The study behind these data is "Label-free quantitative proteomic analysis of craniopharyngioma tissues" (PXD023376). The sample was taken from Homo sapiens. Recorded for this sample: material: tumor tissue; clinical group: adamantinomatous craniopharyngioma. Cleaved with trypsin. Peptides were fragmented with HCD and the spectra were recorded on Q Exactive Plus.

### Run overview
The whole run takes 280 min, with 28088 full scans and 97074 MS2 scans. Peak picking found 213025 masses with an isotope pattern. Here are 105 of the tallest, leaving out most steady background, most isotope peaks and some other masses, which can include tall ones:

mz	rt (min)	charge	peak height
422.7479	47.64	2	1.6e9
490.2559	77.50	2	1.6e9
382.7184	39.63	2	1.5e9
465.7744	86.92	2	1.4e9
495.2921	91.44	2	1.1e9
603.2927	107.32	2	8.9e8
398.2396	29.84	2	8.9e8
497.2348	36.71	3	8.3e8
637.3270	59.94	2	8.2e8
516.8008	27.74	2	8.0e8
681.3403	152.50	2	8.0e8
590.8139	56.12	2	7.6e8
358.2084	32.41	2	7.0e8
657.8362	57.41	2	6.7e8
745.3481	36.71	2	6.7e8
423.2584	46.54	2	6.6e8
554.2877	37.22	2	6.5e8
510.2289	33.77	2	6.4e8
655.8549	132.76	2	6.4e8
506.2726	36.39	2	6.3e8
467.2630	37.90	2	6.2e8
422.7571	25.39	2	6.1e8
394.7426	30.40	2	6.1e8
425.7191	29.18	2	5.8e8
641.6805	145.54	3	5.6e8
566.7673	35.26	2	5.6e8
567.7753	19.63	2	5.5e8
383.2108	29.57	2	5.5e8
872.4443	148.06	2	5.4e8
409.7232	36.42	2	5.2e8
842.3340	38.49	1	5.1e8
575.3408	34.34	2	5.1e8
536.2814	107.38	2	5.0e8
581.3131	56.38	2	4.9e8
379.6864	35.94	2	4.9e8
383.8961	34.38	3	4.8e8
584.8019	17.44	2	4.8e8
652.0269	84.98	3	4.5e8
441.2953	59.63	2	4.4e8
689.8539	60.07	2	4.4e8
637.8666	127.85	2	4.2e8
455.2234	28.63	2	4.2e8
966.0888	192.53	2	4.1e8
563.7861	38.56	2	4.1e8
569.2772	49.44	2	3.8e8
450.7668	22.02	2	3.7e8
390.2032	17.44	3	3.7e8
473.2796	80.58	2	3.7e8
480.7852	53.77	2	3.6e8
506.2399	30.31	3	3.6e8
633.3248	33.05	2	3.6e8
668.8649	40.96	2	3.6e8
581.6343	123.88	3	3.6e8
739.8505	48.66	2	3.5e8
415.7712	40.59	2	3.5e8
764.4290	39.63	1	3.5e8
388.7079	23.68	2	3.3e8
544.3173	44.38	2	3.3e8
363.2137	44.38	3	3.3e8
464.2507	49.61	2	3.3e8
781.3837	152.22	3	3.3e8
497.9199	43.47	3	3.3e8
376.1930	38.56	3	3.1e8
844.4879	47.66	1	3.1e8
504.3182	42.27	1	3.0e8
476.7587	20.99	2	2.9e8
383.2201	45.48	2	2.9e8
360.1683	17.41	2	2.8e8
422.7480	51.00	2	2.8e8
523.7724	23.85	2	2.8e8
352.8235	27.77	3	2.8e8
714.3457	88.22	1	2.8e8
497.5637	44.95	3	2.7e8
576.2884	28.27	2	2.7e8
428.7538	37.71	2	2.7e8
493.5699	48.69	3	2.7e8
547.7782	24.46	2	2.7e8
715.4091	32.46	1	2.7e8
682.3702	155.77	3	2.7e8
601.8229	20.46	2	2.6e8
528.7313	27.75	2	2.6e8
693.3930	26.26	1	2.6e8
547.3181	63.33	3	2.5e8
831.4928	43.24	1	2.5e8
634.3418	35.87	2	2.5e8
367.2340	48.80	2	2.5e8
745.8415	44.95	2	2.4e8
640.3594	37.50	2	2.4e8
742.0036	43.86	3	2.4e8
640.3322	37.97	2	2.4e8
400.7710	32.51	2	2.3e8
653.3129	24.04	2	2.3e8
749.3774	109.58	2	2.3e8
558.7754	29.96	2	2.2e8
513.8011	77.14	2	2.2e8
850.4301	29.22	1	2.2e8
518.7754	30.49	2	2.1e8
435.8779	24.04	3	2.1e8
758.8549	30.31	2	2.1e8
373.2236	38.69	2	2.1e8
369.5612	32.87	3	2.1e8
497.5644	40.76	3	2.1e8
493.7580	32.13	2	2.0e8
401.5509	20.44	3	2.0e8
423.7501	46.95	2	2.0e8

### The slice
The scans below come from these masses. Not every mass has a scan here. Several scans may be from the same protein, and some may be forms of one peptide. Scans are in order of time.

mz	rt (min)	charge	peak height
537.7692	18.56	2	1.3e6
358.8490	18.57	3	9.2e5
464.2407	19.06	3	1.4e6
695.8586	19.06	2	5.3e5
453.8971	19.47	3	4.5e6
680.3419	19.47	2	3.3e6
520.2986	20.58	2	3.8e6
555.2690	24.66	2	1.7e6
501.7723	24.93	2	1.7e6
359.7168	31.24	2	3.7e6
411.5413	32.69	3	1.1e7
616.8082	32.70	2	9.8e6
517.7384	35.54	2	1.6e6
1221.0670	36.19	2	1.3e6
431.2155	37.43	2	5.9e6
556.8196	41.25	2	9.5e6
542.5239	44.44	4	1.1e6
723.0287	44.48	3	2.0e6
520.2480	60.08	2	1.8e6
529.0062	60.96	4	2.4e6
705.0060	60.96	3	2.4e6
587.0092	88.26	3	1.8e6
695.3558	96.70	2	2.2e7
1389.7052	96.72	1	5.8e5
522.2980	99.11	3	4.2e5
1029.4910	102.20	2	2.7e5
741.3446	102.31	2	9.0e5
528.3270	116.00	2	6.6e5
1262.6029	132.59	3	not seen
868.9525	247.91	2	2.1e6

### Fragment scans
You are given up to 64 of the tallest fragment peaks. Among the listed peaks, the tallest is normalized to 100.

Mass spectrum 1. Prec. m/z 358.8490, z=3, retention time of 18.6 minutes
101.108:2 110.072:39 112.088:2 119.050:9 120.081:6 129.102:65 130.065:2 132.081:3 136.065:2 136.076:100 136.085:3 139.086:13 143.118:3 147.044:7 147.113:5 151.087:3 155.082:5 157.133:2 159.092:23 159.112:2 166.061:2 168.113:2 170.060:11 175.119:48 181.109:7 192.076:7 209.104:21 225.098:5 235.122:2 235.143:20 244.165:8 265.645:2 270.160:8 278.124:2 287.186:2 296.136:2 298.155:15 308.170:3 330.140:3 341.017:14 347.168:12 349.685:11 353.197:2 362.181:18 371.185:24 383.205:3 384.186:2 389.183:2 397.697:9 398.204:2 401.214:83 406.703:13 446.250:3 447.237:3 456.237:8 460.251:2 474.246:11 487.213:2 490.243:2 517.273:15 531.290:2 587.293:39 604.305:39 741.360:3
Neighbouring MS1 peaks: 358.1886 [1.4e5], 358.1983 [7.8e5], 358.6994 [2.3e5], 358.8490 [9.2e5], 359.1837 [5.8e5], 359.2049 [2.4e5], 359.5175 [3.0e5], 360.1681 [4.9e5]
Putative peptide: YVAHSGIGDR, confident
Source protein: Inter-alpha-trypsin inhibitor heavy chain H5 (ITIH5, Q86UX2)
Ion assignments: 175.119 y1, 347.168 y3, 460.251 y4, 517.273 y5, 604.305 y6, 741.360 y7, 371.185 y7++, 406.703 y8++, 456.237 y9++, 330.140 y3-NH3, 362.181 y7-H2O++, 397.697 y8-H2O++, 447.237 y9-H2O++, 235.143 a2, 181.109 internal AH-CO, 209.104 internal AH, 225.098 internal HS, 278.124 internal AHS-H2O, 296.136 internal AHS, 308.170 internal VAH, 110.072 imm(H), 112.088 imm(R-NH3), 136.076 imm(Y)

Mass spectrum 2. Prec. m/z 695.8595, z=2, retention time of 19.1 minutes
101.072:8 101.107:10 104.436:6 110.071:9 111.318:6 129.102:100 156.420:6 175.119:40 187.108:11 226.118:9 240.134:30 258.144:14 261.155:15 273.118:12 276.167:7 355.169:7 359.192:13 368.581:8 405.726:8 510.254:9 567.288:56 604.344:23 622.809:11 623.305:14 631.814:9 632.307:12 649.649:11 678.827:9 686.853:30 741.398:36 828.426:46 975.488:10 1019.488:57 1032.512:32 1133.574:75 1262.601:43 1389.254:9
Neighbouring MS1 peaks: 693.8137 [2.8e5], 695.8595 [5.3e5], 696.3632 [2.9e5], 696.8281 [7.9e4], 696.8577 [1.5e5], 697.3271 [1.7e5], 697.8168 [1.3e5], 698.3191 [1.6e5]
Putative peptide: KETGFSHSQITR, confident
Source protein: Calcineurin B homologous protein 1 (CHP1, Q99653)
Ion assignments: 175.119 y1, 276.167 y2, 604.344 y5, 741.398 y6, 828.426 y7, 975.488 y8, 1032.512 y9, 1133.574 y10, 567.288 y10++, 1262.601 y11, 631.814 y11++, 258.144 b2, 359.192 b3, 622.809 y11-H2O++, 623.305 y11-NH3++, 240.134 b2-H2O, 632.307 b6-H2O, 101.107 a1, 686.853 precursor-H2O++, 101.072 imm(Q), 110.071 imm(H)

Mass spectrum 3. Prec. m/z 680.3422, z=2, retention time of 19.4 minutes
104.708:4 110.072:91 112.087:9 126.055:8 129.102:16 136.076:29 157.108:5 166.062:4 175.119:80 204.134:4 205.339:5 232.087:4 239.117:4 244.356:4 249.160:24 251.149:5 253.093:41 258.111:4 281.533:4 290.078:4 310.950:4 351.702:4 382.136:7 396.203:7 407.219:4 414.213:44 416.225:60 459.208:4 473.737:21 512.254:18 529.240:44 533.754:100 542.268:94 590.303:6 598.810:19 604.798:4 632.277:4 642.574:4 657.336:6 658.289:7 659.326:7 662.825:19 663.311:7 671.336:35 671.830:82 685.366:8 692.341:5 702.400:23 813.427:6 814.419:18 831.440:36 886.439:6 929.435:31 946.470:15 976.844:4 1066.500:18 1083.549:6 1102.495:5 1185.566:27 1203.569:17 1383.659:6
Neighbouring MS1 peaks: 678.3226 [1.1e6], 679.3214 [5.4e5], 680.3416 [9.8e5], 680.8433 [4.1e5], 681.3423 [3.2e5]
Putative peptide: YLHDESGLNRR, confident
Source protein: Septin-2 (SEPTIN2, Q15019)
Ion assignments: 175.119 y1, 702.400 y6, 351.702 y6++, 831.440 y7, 416.225 y7++, 946.470 y8, 473.737 y8++, 542.268 y9++, 598.810 y10++, 414.213 b3, 529.240 b4, 658.289 b5, 1185.566 b10, 157.108 y1-H2O, 813.427 y7-H2O, 814.419 y7-NH3, 407.219 y7-H2O++, 929.435 y8-NH3, 1066.500 y9-NH3, 533.754 y9-NH3++, 396.203 b3-H2O, 249.160 a2, 671.336 precursor-H2O++, 671.830 precursor-NH3++, 251.149 internal LH, 253.093 internal HD, 382.136 internal HDE, 110.072 imm(H), 112.087 imm(R-NH3), 136.076 imm(Y)

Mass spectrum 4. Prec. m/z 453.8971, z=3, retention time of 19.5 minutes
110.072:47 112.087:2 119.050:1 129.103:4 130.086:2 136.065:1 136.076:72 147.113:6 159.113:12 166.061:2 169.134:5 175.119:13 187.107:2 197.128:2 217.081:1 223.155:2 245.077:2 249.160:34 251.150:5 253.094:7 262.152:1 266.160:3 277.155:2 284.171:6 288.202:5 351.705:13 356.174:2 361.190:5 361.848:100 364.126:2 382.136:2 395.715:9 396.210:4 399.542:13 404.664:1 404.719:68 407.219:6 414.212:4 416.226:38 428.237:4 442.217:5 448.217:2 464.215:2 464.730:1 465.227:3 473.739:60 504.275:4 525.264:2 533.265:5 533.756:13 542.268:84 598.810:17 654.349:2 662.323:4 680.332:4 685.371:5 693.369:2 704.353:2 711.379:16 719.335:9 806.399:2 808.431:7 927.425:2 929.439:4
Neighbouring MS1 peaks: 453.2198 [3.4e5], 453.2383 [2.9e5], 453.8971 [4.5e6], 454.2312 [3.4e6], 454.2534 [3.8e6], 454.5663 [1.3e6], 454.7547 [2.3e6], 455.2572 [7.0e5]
Same neutral mass as scan 3, in a different charge state and at about the same time. Recurring here: scan 3's b3, y1, y6++, y7++, y8++, y9++ and y10++.
Putative peptide: YLHDESGLNRR, confident
Source protein: Septin-2 (SEPTIN2, Q15019)
Ion assignments: 175.119 y1, 351.705 y6++, 416.226 y7++, 473.739 y8++, 542.268 y9++, 361.848 y9+++, 598.810 y10++, 399.542 y10+++, 277.155 b2, 414.212 b3, 428.237 y3-NH3, 685.371 y6-NH3, 407.219 y7-H2O++, 929.439 y8-NH3, 464.730 y8-H2O++, 465.227 y8-NH3++, 533.265 y9-H2O++, 533.756 y9-NH3++, 249.160 a2, 448.217 precursor-NH3+++, 217.081 internal ES, 223.155 internal LH-CO, 245.077 internal DE, 251.150 internal LH, 253.094 internal HD, 364.126 internal HDE-H2O, 382.136 internal HDE, 110.072 imm(H), 112.087 imm(R-NH3), 136.076 imm(Y)

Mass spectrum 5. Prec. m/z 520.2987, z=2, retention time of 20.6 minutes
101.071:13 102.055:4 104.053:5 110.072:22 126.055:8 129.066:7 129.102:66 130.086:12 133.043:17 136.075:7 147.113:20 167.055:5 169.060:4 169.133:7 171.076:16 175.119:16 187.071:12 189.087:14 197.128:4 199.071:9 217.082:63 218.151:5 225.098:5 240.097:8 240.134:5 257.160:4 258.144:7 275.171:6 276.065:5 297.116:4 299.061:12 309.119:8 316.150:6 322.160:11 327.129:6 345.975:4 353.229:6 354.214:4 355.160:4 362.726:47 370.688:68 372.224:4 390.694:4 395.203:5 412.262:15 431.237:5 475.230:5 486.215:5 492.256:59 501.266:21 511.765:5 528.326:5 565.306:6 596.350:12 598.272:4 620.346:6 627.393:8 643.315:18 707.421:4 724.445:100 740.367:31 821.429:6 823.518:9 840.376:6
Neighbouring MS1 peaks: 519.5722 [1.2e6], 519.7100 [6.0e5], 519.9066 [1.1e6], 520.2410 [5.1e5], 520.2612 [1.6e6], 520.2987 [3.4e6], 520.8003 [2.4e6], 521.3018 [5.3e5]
Putative peptide: TDVPVRPQK, confident
Source protein: Inter-alpha-trypsin inhibitor heavy chain H5 (ITIH5, Q86UX2)
Ion assignments: 147.113 y1, 275.171 y2, 372.224 y3, 528.326 y4, 627.393 y5, 724.445 y6, 362.726 y6++, 823.518 y7, 412.262 y7++, 217.082 b2, 316.150 b3, 129.102 y1-H2O, 130.086 y1-NH3, 257.160 y2-H2O, 258.144 y2-NH3, 707.421 y6-NH3, 354.214 y6-NH3++, 199.071 b2-H2O, 189.087 a2, 353.229 internal PVR, 101.071 imm(Q)

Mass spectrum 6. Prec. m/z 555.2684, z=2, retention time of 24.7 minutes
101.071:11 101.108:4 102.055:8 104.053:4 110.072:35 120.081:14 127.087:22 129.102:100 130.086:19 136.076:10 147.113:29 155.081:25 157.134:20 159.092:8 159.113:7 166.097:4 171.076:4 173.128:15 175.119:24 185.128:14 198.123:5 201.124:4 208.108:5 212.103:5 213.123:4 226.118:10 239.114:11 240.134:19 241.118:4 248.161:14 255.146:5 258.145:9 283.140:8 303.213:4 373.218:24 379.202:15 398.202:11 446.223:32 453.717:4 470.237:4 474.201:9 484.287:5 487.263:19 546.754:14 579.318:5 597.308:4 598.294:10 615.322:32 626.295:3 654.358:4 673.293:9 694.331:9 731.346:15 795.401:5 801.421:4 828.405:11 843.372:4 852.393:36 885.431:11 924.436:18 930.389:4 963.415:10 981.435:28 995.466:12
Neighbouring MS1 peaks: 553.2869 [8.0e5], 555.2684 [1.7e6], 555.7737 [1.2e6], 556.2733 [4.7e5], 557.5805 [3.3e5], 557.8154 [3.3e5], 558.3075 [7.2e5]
Putative peptide: KESAWEMTK, confident
Source protein: H(+)/Cl(-) exchange transporter 3 (CLCN3, P51790)
Ion assignments: 147.113 y1, 248.161 y2, 379.202 y3, 694.331 y5, 852.393 y7, 981.435 y8, 258.145 b2, 963.415 b8, 129.102 y1-H2O, 130.086 y1-NH3, 240.134 b2-H2O, 241.118 b2-NH3, 398.202 b4-H2O, 101.108 a1, 546.754 precursor-NH3++, 474.201 internal ESAW, 102.055 imm(E), 104.053 imm(M), 159.092 imm(W)

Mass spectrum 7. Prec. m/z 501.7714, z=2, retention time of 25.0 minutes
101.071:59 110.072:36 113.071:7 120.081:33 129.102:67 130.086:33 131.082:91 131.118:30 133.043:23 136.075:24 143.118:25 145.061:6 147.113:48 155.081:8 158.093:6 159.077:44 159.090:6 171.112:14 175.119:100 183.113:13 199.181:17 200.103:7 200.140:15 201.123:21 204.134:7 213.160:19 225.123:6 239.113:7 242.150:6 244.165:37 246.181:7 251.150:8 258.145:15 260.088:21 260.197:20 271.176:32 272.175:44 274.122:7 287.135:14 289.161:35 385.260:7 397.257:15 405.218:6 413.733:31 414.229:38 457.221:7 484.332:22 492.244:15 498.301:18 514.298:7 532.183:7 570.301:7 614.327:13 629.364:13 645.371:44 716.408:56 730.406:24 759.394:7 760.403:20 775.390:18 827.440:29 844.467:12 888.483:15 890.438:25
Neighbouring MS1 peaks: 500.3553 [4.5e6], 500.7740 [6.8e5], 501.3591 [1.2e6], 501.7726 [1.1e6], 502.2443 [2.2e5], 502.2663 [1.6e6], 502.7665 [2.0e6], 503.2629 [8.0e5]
Putative peptide: SAQAFTHLK, confident
Source protein: Nuclear RNA export factor 1 (NXF1, Q9UBU9)
Ion assignments: 147.113 y1, 260.197 y2, 397.257 y3, 498.301 y4, 645.371 y5, 716.408 y6, 844.467 y7, 159.077 b2, 287.135 b3, 129.102 y1-H2O, 130.086 y1-NH3, 827.440 y7-NH3, 413.733 y7-H2O++, 131.082 a2, 457.221 internal AFTH, 101.071 imm(Q), 110.072 imm(H), 120.081 imm(F)

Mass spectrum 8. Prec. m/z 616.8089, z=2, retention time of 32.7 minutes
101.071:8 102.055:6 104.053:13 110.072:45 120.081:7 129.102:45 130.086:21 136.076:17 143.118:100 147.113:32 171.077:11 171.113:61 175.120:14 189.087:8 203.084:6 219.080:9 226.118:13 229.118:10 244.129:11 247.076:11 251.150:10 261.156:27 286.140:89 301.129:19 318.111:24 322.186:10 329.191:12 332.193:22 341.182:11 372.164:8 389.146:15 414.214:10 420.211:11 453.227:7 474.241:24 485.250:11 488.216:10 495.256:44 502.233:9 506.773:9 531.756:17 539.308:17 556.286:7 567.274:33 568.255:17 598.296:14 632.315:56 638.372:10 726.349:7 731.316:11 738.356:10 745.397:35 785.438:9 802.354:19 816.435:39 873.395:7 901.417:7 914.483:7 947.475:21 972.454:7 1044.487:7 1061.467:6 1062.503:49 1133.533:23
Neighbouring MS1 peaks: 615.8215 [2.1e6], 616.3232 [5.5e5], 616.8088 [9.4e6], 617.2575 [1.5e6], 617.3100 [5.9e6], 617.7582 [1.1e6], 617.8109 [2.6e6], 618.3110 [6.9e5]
Putative peptide: VADMALHYANK, confident
Source protein: T-complex protein 1 subunit theta (CCT8, P50990)
Ion assignments: 147.113 y1, 261.156 y2, 332.193 y3, 495.256 y4, 632.315 y5, 745.397 y6, 816.435 y7, 947.475 y8, 474.241 y8++, 1062.503 y9, 531.756 y9++, 1133.533 y10, 567.274 y10++, 171.113 b2, 286.140 b3, 488.216 b5, 738.356 b7, 901.417 b8, 972.454 b9, 129.102 y1-H2O, 130.086 y1-NH3, 244.129 y2-NH3, 1044.487 y9-H2O, 143.118 a2, 203.084 internal MA, 219.080 internal DM-CO, 247.076 internal DM, 251.150 internal LH, 301.129 internal HY, 318.111 internal ADM, 322.186 internal ALH, 372.164 internal HYA, 389.146 internal ADMA, 414.214 internal LHY, 453.227 internal MALH, 485.250 internal ALHY, 104.053 imm(M), 110.072 imm(H), 136.076 imm(Y)

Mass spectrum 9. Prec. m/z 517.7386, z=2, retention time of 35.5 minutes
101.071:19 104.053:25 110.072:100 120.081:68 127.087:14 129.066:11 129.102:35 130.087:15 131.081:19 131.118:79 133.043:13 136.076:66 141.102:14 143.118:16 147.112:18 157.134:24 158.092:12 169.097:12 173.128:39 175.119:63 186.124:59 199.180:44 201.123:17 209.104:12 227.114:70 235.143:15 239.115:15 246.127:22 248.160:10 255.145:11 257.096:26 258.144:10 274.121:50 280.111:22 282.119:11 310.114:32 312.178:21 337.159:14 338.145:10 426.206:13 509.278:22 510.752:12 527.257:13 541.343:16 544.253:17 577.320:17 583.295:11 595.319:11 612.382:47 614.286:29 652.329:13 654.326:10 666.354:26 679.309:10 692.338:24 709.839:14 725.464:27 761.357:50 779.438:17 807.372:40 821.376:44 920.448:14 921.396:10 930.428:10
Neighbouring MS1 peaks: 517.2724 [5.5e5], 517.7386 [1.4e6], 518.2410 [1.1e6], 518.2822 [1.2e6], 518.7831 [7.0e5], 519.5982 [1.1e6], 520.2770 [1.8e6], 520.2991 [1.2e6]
Putative peptide: LC[Carbamidomethyl]FSTAQHA, confident
Source protein: Heterogeneous nuclear ribonucleoprotein L (HNRNPL, P14866)
Ion assignments: 227.114 y2, 426.206 y4, 527.257 y5, 614.286 y6, 761.357 y7, 274.121 b2, 209.104 y2-H2O, 337.159 y3-H2O, 338.145 y3-NH3, 246.127 a2, 101.071 imm(Q), 110.072 imm(H), 120.081 imm(F), 133.043 imm(C(cam))

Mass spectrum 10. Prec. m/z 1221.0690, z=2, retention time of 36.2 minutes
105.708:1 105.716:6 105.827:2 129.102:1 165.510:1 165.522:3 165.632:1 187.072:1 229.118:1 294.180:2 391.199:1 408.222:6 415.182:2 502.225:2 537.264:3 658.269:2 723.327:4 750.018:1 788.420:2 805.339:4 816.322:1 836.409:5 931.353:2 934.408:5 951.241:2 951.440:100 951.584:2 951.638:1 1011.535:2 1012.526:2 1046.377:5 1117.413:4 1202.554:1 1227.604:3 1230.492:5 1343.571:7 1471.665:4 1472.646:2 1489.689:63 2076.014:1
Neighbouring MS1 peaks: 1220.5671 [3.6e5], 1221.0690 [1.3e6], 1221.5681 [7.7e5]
Putative peptide: not identified

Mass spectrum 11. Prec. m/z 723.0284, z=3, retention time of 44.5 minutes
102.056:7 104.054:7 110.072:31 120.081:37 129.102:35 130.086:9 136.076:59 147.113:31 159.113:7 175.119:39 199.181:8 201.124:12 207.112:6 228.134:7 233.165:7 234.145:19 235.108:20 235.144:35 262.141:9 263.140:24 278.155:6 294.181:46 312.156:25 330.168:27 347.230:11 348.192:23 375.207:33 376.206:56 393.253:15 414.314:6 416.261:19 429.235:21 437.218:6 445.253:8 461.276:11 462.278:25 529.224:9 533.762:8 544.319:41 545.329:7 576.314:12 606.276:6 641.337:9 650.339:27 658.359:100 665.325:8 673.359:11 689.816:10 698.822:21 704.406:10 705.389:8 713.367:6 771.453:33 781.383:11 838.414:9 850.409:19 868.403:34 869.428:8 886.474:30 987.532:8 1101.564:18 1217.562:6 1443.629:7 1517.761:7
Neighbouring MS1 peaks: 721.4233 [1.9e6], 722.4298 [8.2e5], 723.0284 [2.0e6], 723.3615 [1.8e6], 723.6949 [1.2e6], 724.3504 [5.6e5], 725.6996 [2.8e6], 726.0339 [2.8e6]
Putative peptide: VYIHHMSPTGGTDINGALQR, confident
Source protein: Inter-alpha-trypsin inhibitor heavy chain H5 (ITIH5, Q86UX2)
Ion assignments: 175.119 y1, 416.261 y3, 544.319 y5, 658.359 y6, 771.453 y7, 886.474 y8, 987.532 y9, 1101.564 y11, 1517.761 y15, 263.140 b2, 650.339 b5, 781.383 b6, 868.403 b7, 533.762 b9++, 698.822 b13++, 641.337 y6-NH3, 850.409 b7-H2O, 689.816 b13-H2O++, 235.144 a2, 228.134 internal IN, 312.156 internal TDI-H2O, 330.168 internal TDI, 529.224 internal PTGGTD, 104.054 imm(M), 110.072 imm(H), 136.076 imm(Y)

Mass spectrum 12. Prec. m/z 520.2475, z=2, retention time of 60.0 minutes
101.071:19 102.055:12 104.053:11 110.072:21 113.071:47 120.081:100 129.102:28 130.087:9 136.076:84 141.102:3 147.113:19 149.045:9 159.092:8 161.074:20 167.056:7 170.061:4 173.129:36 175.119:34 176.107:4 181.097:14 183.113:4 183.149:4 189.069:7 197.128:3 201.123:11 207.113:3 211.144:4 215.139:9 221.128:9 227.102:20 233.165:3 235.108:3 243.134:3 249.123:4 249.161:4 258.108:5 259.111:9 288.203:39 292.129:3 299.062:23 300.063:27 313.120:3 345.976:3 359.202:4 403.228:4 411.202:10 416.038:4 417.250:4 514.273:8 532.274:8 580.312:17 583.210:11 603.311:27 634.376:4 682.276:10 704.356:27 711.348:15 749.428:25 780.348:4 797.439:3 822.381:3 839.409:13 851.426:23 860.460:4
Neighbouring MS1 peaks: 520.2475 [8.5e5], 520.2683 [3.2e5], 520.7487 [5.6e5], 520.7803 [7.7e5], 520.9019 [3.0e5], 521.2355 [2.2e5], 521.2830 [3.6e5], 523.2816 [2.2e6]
Putative peptide: GMFTAEDLR, confident
Source protein: V-type proton ATPase subunit F (ATP6V1F, Q16864)
Ion assignments: 175.119 y1, 288.203 y2, 403.228 y3, 532.274 y4, 603.311 y5, 704.356 y6, 851.426 y7, 189.069 b2, 161.074 a2, 102.055 imm(E), 104.053 imm(M), 120.081 imm(F)

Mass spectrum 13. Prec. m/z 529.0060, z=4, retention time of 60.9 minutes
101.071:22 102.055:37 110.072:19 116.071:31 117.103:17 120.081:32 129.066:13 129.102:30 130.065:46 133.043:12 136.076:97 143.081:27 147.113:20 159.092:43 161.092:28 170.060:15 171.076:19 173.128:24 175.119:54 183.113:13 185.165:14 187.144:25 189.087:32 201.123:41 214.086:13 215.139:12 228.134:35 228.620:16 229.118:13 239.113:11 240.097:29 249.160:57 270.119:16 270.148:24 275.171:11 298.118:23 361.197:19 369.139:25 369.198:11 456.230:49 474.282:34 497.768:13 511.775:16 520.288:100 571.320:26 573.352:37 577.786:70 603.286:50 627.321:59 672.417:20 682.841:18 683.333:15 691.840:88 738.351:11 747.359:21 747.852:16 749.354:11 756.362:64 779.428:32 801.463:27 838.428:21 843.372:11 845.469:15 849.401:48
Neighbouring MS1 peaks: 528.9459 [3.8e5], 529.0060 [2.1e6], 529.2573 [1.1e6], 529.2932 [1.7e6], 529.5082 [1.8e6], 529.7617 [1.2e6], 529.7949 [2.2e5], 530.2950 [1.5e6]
Putative peptide: STVQWEEVC[Carbamidomethyl]RPWVSGHR, confident
Source protein: Coagulation factor XIII A chain (F13A1, P00488)
Ion assignments: 175.119 y1, 369.198 y3, 456.230 y4, 228.620 y4++, 838.428 y7, 497.768 y8++, 577.786 y9++, 627.321 y10++, 691.840 y11++, 756.362 y12++, 849.401 y13++, 189.087 b2, 682.841 y11-H2O++, 683.333 y11-NH3++, 747.359 y12-H2O++, 747.852 y12-NH3++, 171.076 b2-H2O, 270.148 b3-H2O, 161.092 a2, 101.071 imm(Q), 102.055 imm(E), 110.072 imm(H), 133.043 imm(C(cam)), 159.092 imm(W)

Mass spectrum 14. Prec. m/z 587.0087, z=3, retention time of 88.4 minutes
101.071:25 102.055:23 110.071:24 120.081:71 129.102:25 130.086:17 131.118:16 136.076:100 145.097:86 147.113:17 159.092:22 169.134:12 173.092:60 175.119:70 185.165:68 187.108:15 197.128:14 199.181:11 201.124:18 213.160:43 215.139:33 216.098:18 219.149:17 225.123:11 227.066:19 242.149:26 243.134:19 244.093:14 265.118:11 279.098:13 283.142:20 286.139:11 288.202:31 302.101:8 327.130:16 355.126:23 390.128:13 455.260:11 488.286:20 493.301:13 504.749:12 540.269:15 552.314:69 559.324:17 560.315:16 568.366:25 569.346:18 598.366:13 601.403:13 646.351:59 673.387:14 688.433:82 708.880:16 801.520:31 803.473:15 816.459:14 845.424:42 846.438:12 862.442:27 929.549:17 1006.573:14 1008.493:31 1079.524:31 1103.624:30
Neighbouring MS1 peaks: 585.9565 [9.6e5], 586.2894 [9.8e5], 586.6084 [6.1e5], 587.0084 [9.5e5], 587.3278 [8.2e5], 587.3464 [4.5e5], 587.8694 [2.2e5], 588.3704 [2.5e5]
Putative peptide: VLLQTTPPHVIGQLDK, probable
Source protein: Zinc transporter 6 (SLC30A6, Q6NXT4)
Ion assignments: 147.113 y1, 673.387 y6, 455.260 y8++, 1006.573 y9, 1103.624 y10, 552.314 y10++, 213.160 b2, 129.102 y1-H2O, 130.086 y1-NH3, 708.880 y13-NH3++, 185.165 a2, 101.071 imm(Q), 110.071 imm(H)
Another precursor seems to contribute: EDGAISTIVLR/2 at m/z 587.33, with 175.119 y1, 288.202 y2, 302.101 b3, 601.403 y5, 688.433 y6, 801.520 y7

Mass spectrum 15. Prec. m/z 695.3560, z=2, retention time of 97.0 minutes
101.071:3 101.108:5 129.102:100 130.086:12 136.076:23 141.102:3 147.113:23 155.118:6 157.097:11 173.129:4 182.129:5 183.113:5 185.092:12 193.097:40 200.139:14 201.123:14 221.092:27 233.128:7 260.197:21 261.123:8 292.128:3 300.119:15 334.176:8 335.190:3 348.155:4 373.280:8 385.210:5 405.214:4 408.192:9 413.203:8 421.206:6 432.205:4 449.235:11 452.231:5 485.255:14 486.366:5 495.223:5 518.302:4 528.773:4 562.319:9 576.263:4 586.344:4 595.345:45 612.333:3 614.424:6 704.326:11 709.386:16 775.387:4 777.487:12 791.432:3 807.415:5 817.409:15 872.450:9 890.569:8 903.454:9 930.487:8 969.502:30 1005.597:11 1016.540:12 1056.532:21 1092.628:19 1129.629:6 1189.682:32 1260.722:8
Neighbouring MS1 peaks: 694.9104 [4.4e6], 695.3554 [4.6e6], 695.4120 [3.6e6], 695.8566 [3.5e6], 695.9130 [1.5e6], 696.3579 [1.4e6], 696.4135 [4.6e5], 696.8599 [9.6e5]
Putative peptide: GYISPYFINTSK, confident
Source protein: 60 kDa heat shock protein, mitochondrial (HSPD1, P10809)
Ion assignments: 147.113 y1, 335.190 y3, 449.235 y4, 562.319 y5, 709.386 y6, 872.450 y7, 969.502 y8, 485.255 y8++, 1056.532 y9, 528.773 y9++, 221.092 b2, 334.176 b3, 421.206 b4, 129.102 y1-H2O, 130.086 y1-NH3, 432.205 y4-NH3, 193.097 a2, 348.155 internal SPY, 408.192 internal PYF, 495.223 internal SPYF, 101.108 imm(K), 136.076 imm(Y)
Another precursor seems to contribute: KAPSDLYQIILK/2 at m/z 694.91, with 200.139 b2, 260.197 y2, 373.280 y3, 486.366 y4, 612.333 b6, 614.424 y5, 777.487 y6, 890.569 y7, 903.454 b8, 1005.597 y8, 1016.540 b9, 1092.628 y9, 1129.629 b10, 1189.682 y10, 1260.722 y11

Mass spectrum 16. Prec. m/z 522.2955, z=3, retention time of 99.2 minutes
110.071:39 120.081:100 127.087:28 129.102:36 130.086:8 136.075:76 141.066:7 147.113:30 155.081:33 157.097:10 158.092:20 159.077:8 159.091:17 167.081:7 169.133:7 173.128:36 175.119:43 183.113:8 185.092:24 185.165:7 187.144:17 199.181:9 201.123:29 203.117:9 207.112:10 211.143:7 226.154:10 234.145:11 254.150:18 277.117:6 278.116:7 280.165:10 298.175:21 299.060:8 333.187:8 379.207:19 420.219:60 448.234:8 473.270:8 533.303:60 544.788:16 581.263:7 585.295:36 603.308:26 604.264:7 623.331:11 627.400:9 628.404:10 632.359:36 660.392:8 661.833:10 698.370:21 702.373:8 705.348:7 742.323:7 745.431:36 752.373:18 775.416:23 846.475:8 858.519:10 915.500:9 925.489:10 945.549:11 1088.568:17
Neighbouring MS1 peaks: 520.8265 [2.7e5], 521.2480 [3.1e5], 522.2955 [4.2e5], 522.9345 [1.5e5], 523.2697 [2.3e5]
Putative peptide: AGIHPLSLGSVLSASR, probable
Source protein: Endonuclease 8-like 2 (NEIL2, Q969S2)
Ion assignments: 175.119 y1, 333.187 y3, 420.219 y4, 533.303 y5, 379.207 b4, 846.475 b9, 158.092 y1-NH3, 702.373 y7-NH3, 915.500 b10-H2O, 280.165 internal PLS-H2O, 298.175 internal PLS, 110.071 imm(H)

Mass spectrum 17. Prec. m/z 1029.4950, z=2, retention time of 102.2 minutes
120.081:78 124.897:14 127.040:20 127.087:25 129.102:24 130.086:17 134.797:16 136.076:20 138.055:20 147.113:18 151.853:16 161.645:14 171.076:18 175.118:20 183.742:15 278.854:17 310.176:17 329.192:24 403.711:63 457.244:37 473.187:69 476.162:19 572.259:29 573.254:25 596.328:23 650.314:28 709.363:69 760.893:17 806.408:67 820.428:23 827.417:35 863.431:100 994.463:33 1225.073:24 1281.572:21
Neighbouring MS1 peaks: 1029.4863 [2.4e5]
Putative peptide: none found

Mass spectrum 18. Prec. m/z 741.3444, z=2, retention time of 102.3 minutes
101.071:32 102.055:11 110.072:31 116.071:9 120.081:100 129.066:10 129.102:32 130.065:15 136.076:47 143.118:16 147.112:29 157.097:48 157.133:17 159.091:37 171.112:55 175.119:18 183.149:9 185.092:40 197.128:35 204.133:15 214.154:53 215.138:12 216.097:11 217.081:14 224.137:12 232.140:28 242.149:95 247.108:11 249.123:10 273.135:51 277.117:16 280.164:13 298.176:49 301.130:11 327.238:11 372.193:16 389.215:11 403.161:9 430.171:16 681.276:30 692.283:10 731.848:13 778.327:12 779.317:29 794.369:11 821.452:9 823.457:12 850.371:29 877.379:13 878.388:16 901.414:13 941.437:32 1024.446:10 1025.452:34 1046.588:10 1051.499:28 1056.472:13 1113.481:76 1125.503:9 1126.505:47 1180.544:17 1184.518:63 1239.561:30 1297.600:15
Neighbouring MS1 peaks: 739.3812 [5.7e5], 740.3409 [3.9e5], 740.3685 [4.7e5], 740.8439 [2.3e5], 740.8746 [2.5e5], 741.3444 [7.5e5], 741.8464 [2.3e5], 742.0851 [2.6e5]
Putative peptide: SPLAGDFISMQC[Carbamidomethyl]R, confident
Source protein: Actin-like protein 6B (ACTL6B, O94805)
Ion assignments: 175.119 y1, 681.276 y5, 794.369 y6, 941.437 y7, 1113.481 y9, 1184.518 y10, 1297.600 y11, 185.092 b2, 298.176 b3, 280.164 b3-H2O, 157.097 a2, 242.149 internal LAG, 101.071 imm(Q), 120.081 imm(F)

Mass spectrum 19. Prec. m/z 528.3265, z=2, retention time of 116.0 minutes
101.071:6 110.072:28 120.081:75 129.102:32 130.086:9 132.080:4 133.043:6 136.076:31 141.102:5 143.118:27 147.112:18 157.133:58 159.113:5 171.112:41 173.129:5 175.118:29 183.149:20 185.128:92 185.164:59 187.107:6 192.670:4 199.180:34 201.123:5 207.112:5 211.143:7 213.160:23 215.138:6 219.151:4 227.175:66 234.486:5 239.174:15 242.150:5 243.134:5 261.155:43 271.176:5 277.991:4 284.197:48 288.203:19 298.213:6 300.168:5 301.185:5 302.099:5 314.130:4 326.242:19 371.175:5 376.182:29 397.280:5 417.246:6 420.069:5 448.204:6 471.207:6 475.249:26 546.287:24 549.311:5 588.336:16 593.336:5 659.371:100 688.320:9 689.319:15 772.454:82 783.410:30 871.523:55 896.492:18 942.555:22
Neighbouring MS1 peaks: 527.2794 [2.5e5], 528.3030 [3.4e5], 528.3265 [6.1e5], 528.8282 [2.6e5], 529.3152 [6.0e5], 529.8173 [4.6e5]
Putative peptide: LAVILEELR, confident
Source protein: Transmembrane and coiled-coil domain protein 3 (TMCC3, Q9ULS5)
Ion assignments: 175.118 y1, 288.203 y2, 417.246 y3, 546.287 y4, 659.371 y5, 772.454 y6, 871.523 y7, 942.555 y8, 185.128 b2, 284.197 b3, 397.280 b4, 271.176 y2-NH3, 157.133 a2, 326.242 internal VIL

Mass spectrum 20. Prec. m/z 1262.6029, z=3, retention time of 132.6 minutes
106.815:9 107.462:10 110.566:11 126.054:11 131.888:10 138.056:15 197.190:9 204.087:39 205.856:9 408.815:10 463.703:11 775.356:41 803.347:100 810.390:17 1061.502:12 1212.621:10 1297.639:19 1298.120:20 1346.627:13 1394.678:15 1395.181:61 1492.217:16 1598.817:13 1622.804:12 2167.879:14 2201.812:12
Putative peptide: unassigned

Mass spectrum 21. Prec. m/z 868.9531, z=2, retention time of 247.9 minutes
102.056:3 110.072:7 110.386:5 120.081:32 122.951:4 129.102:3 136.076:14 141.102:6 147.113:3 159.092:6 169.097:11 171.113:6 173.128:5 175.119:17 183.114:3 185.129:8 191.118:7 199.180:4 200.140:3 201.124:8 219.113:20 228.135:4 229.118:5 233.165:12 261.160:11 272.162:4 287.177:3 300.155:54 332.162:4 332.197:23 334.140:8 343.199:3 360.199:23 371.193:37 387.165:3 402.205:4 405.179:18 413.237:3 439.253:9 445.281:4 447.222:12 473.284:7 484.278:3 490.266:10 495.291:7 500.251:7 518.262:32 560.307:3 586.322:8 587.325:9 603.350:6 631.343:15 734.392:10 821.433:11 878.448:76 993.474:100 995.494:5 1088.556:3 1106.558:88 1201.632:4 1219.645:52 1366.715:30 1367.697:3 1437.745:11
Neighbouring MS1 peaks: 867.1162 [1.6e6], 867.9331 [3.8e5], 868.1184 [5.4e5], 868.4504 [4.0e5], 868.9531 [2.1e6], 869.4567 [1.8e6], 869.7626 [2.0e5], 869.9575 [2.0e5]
Putative peptide: ADIAFLIDGSFNIGQR, confident
Source protein: Cochlin (COCH, O43405)
Ion assignments: 175.119 y1, 360.199 y3, 473.284 y4, 587.325 y5, 734.392 y6, 821.433 y7, 878.448 y8, 993.474 y9, 1106.558 y10, 1219.645 y11, 1366.715 y12, 1437.745 y13, 300.155 b3, 371.193 b4, 518.262 b5, 631.343 b6, 1088.556 y10-H2O, 1201.632 y11-H2O, 500.251 b5-H2O, 272.162 a3, 343.199 a4, 490.266 a5, 603.350 a6, 171.113 internal IG, 185.129 internal IA, 191.118 internal AF-CO, 200.140 internal NI-CO, 201.124 internal DI-CO, 219.113 internal AF, 228.135 internal NI, 229.118 internal DI, 233.165 internal FL-CO, 261.160 internal FL, 332.197 internal IAF, 445.281 internal IAFL, 447.222 internal DIAF, 120.081 imm(F)

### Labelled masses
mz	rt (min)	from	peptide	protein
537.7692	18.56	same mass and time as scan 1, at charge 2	YVAHSGIGDR	ITIH5
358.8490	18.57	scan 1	YVAHSGIGDR	ITIH5
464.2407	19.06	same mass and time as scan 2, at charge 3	KETGFSHSQITR	CHP1
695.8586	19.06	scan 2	KETGFSHSQITR	CHP1
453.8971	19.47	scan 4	YLHDESGLNRR	SEPTIN2
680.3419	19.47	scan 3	YLHDESGLNRR	SEPTIN2
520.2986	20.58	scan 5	TDVPVRPQK	ITIH5
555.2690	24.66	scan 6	KESAWEMTK	CLCN3
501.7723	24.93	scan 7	SAQAFTHLK	NXF1
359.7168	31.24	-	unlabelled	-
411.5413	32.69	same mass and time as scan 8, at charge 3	VADMALHYANK	CCT8
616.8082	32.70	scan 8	VADMALHYANK	CCT8
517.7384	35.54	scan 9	LC[Carbamidomethyl]FSTAQHA	HNRNPL
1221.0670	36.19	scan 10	unlabelled	-
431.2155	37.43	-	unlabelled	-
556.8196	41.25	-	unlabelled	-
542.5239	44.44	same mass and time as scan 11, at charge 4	VYIHHMSPTGGTDINGALQR	ITIH5
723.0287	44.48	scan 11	VYIHHMSPTGGTDINGALQR	ITIH5
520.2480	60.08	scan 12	GMFTAEDLR	ATP6V1F
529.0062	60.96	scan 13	STVQWEEVC[Carbamidomethyl]RPWVSGHR	F13A1
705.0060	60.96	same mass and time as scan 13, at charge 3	STVQWEEVC[Carbamidomethyl]RPWVSGHR	F13A1
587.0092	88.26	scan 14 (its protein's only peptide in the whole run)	VLLQTTPPHVIGQLDK	SLC30A6 (rests on one peptide)
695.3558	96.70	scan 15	GYISPYFINTSK	HSPD1
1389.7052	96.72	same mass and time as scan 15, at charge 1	GYISPYFINTSK	HSPD1
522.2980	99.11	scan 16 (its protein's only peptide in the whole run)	AGIHPLSLGSVLSASR	NEIL2 (rests on one peptide)
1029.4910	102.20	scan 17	unlabelled	-
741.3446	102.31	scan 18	SPLAGDFISMQC[Carbamidomethyl]R	ACTL6B
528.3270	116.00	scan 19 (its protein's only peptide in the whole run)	LAVILEELR	TMCC3 (rests on one peptide)
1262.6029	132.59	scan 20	unlabelled	-
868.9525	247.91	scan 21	ADIAFLIDGSFNIGQR	COCH

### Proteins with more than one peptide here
- Scans 1, 5 and 11: 3 peptides of Inter-alpha-trypsin inhibitor heavy chain H5 (ITIH5, Q86UX2). These scans cover residues 360-379, 387-396 and 543-551 of its 942 residues.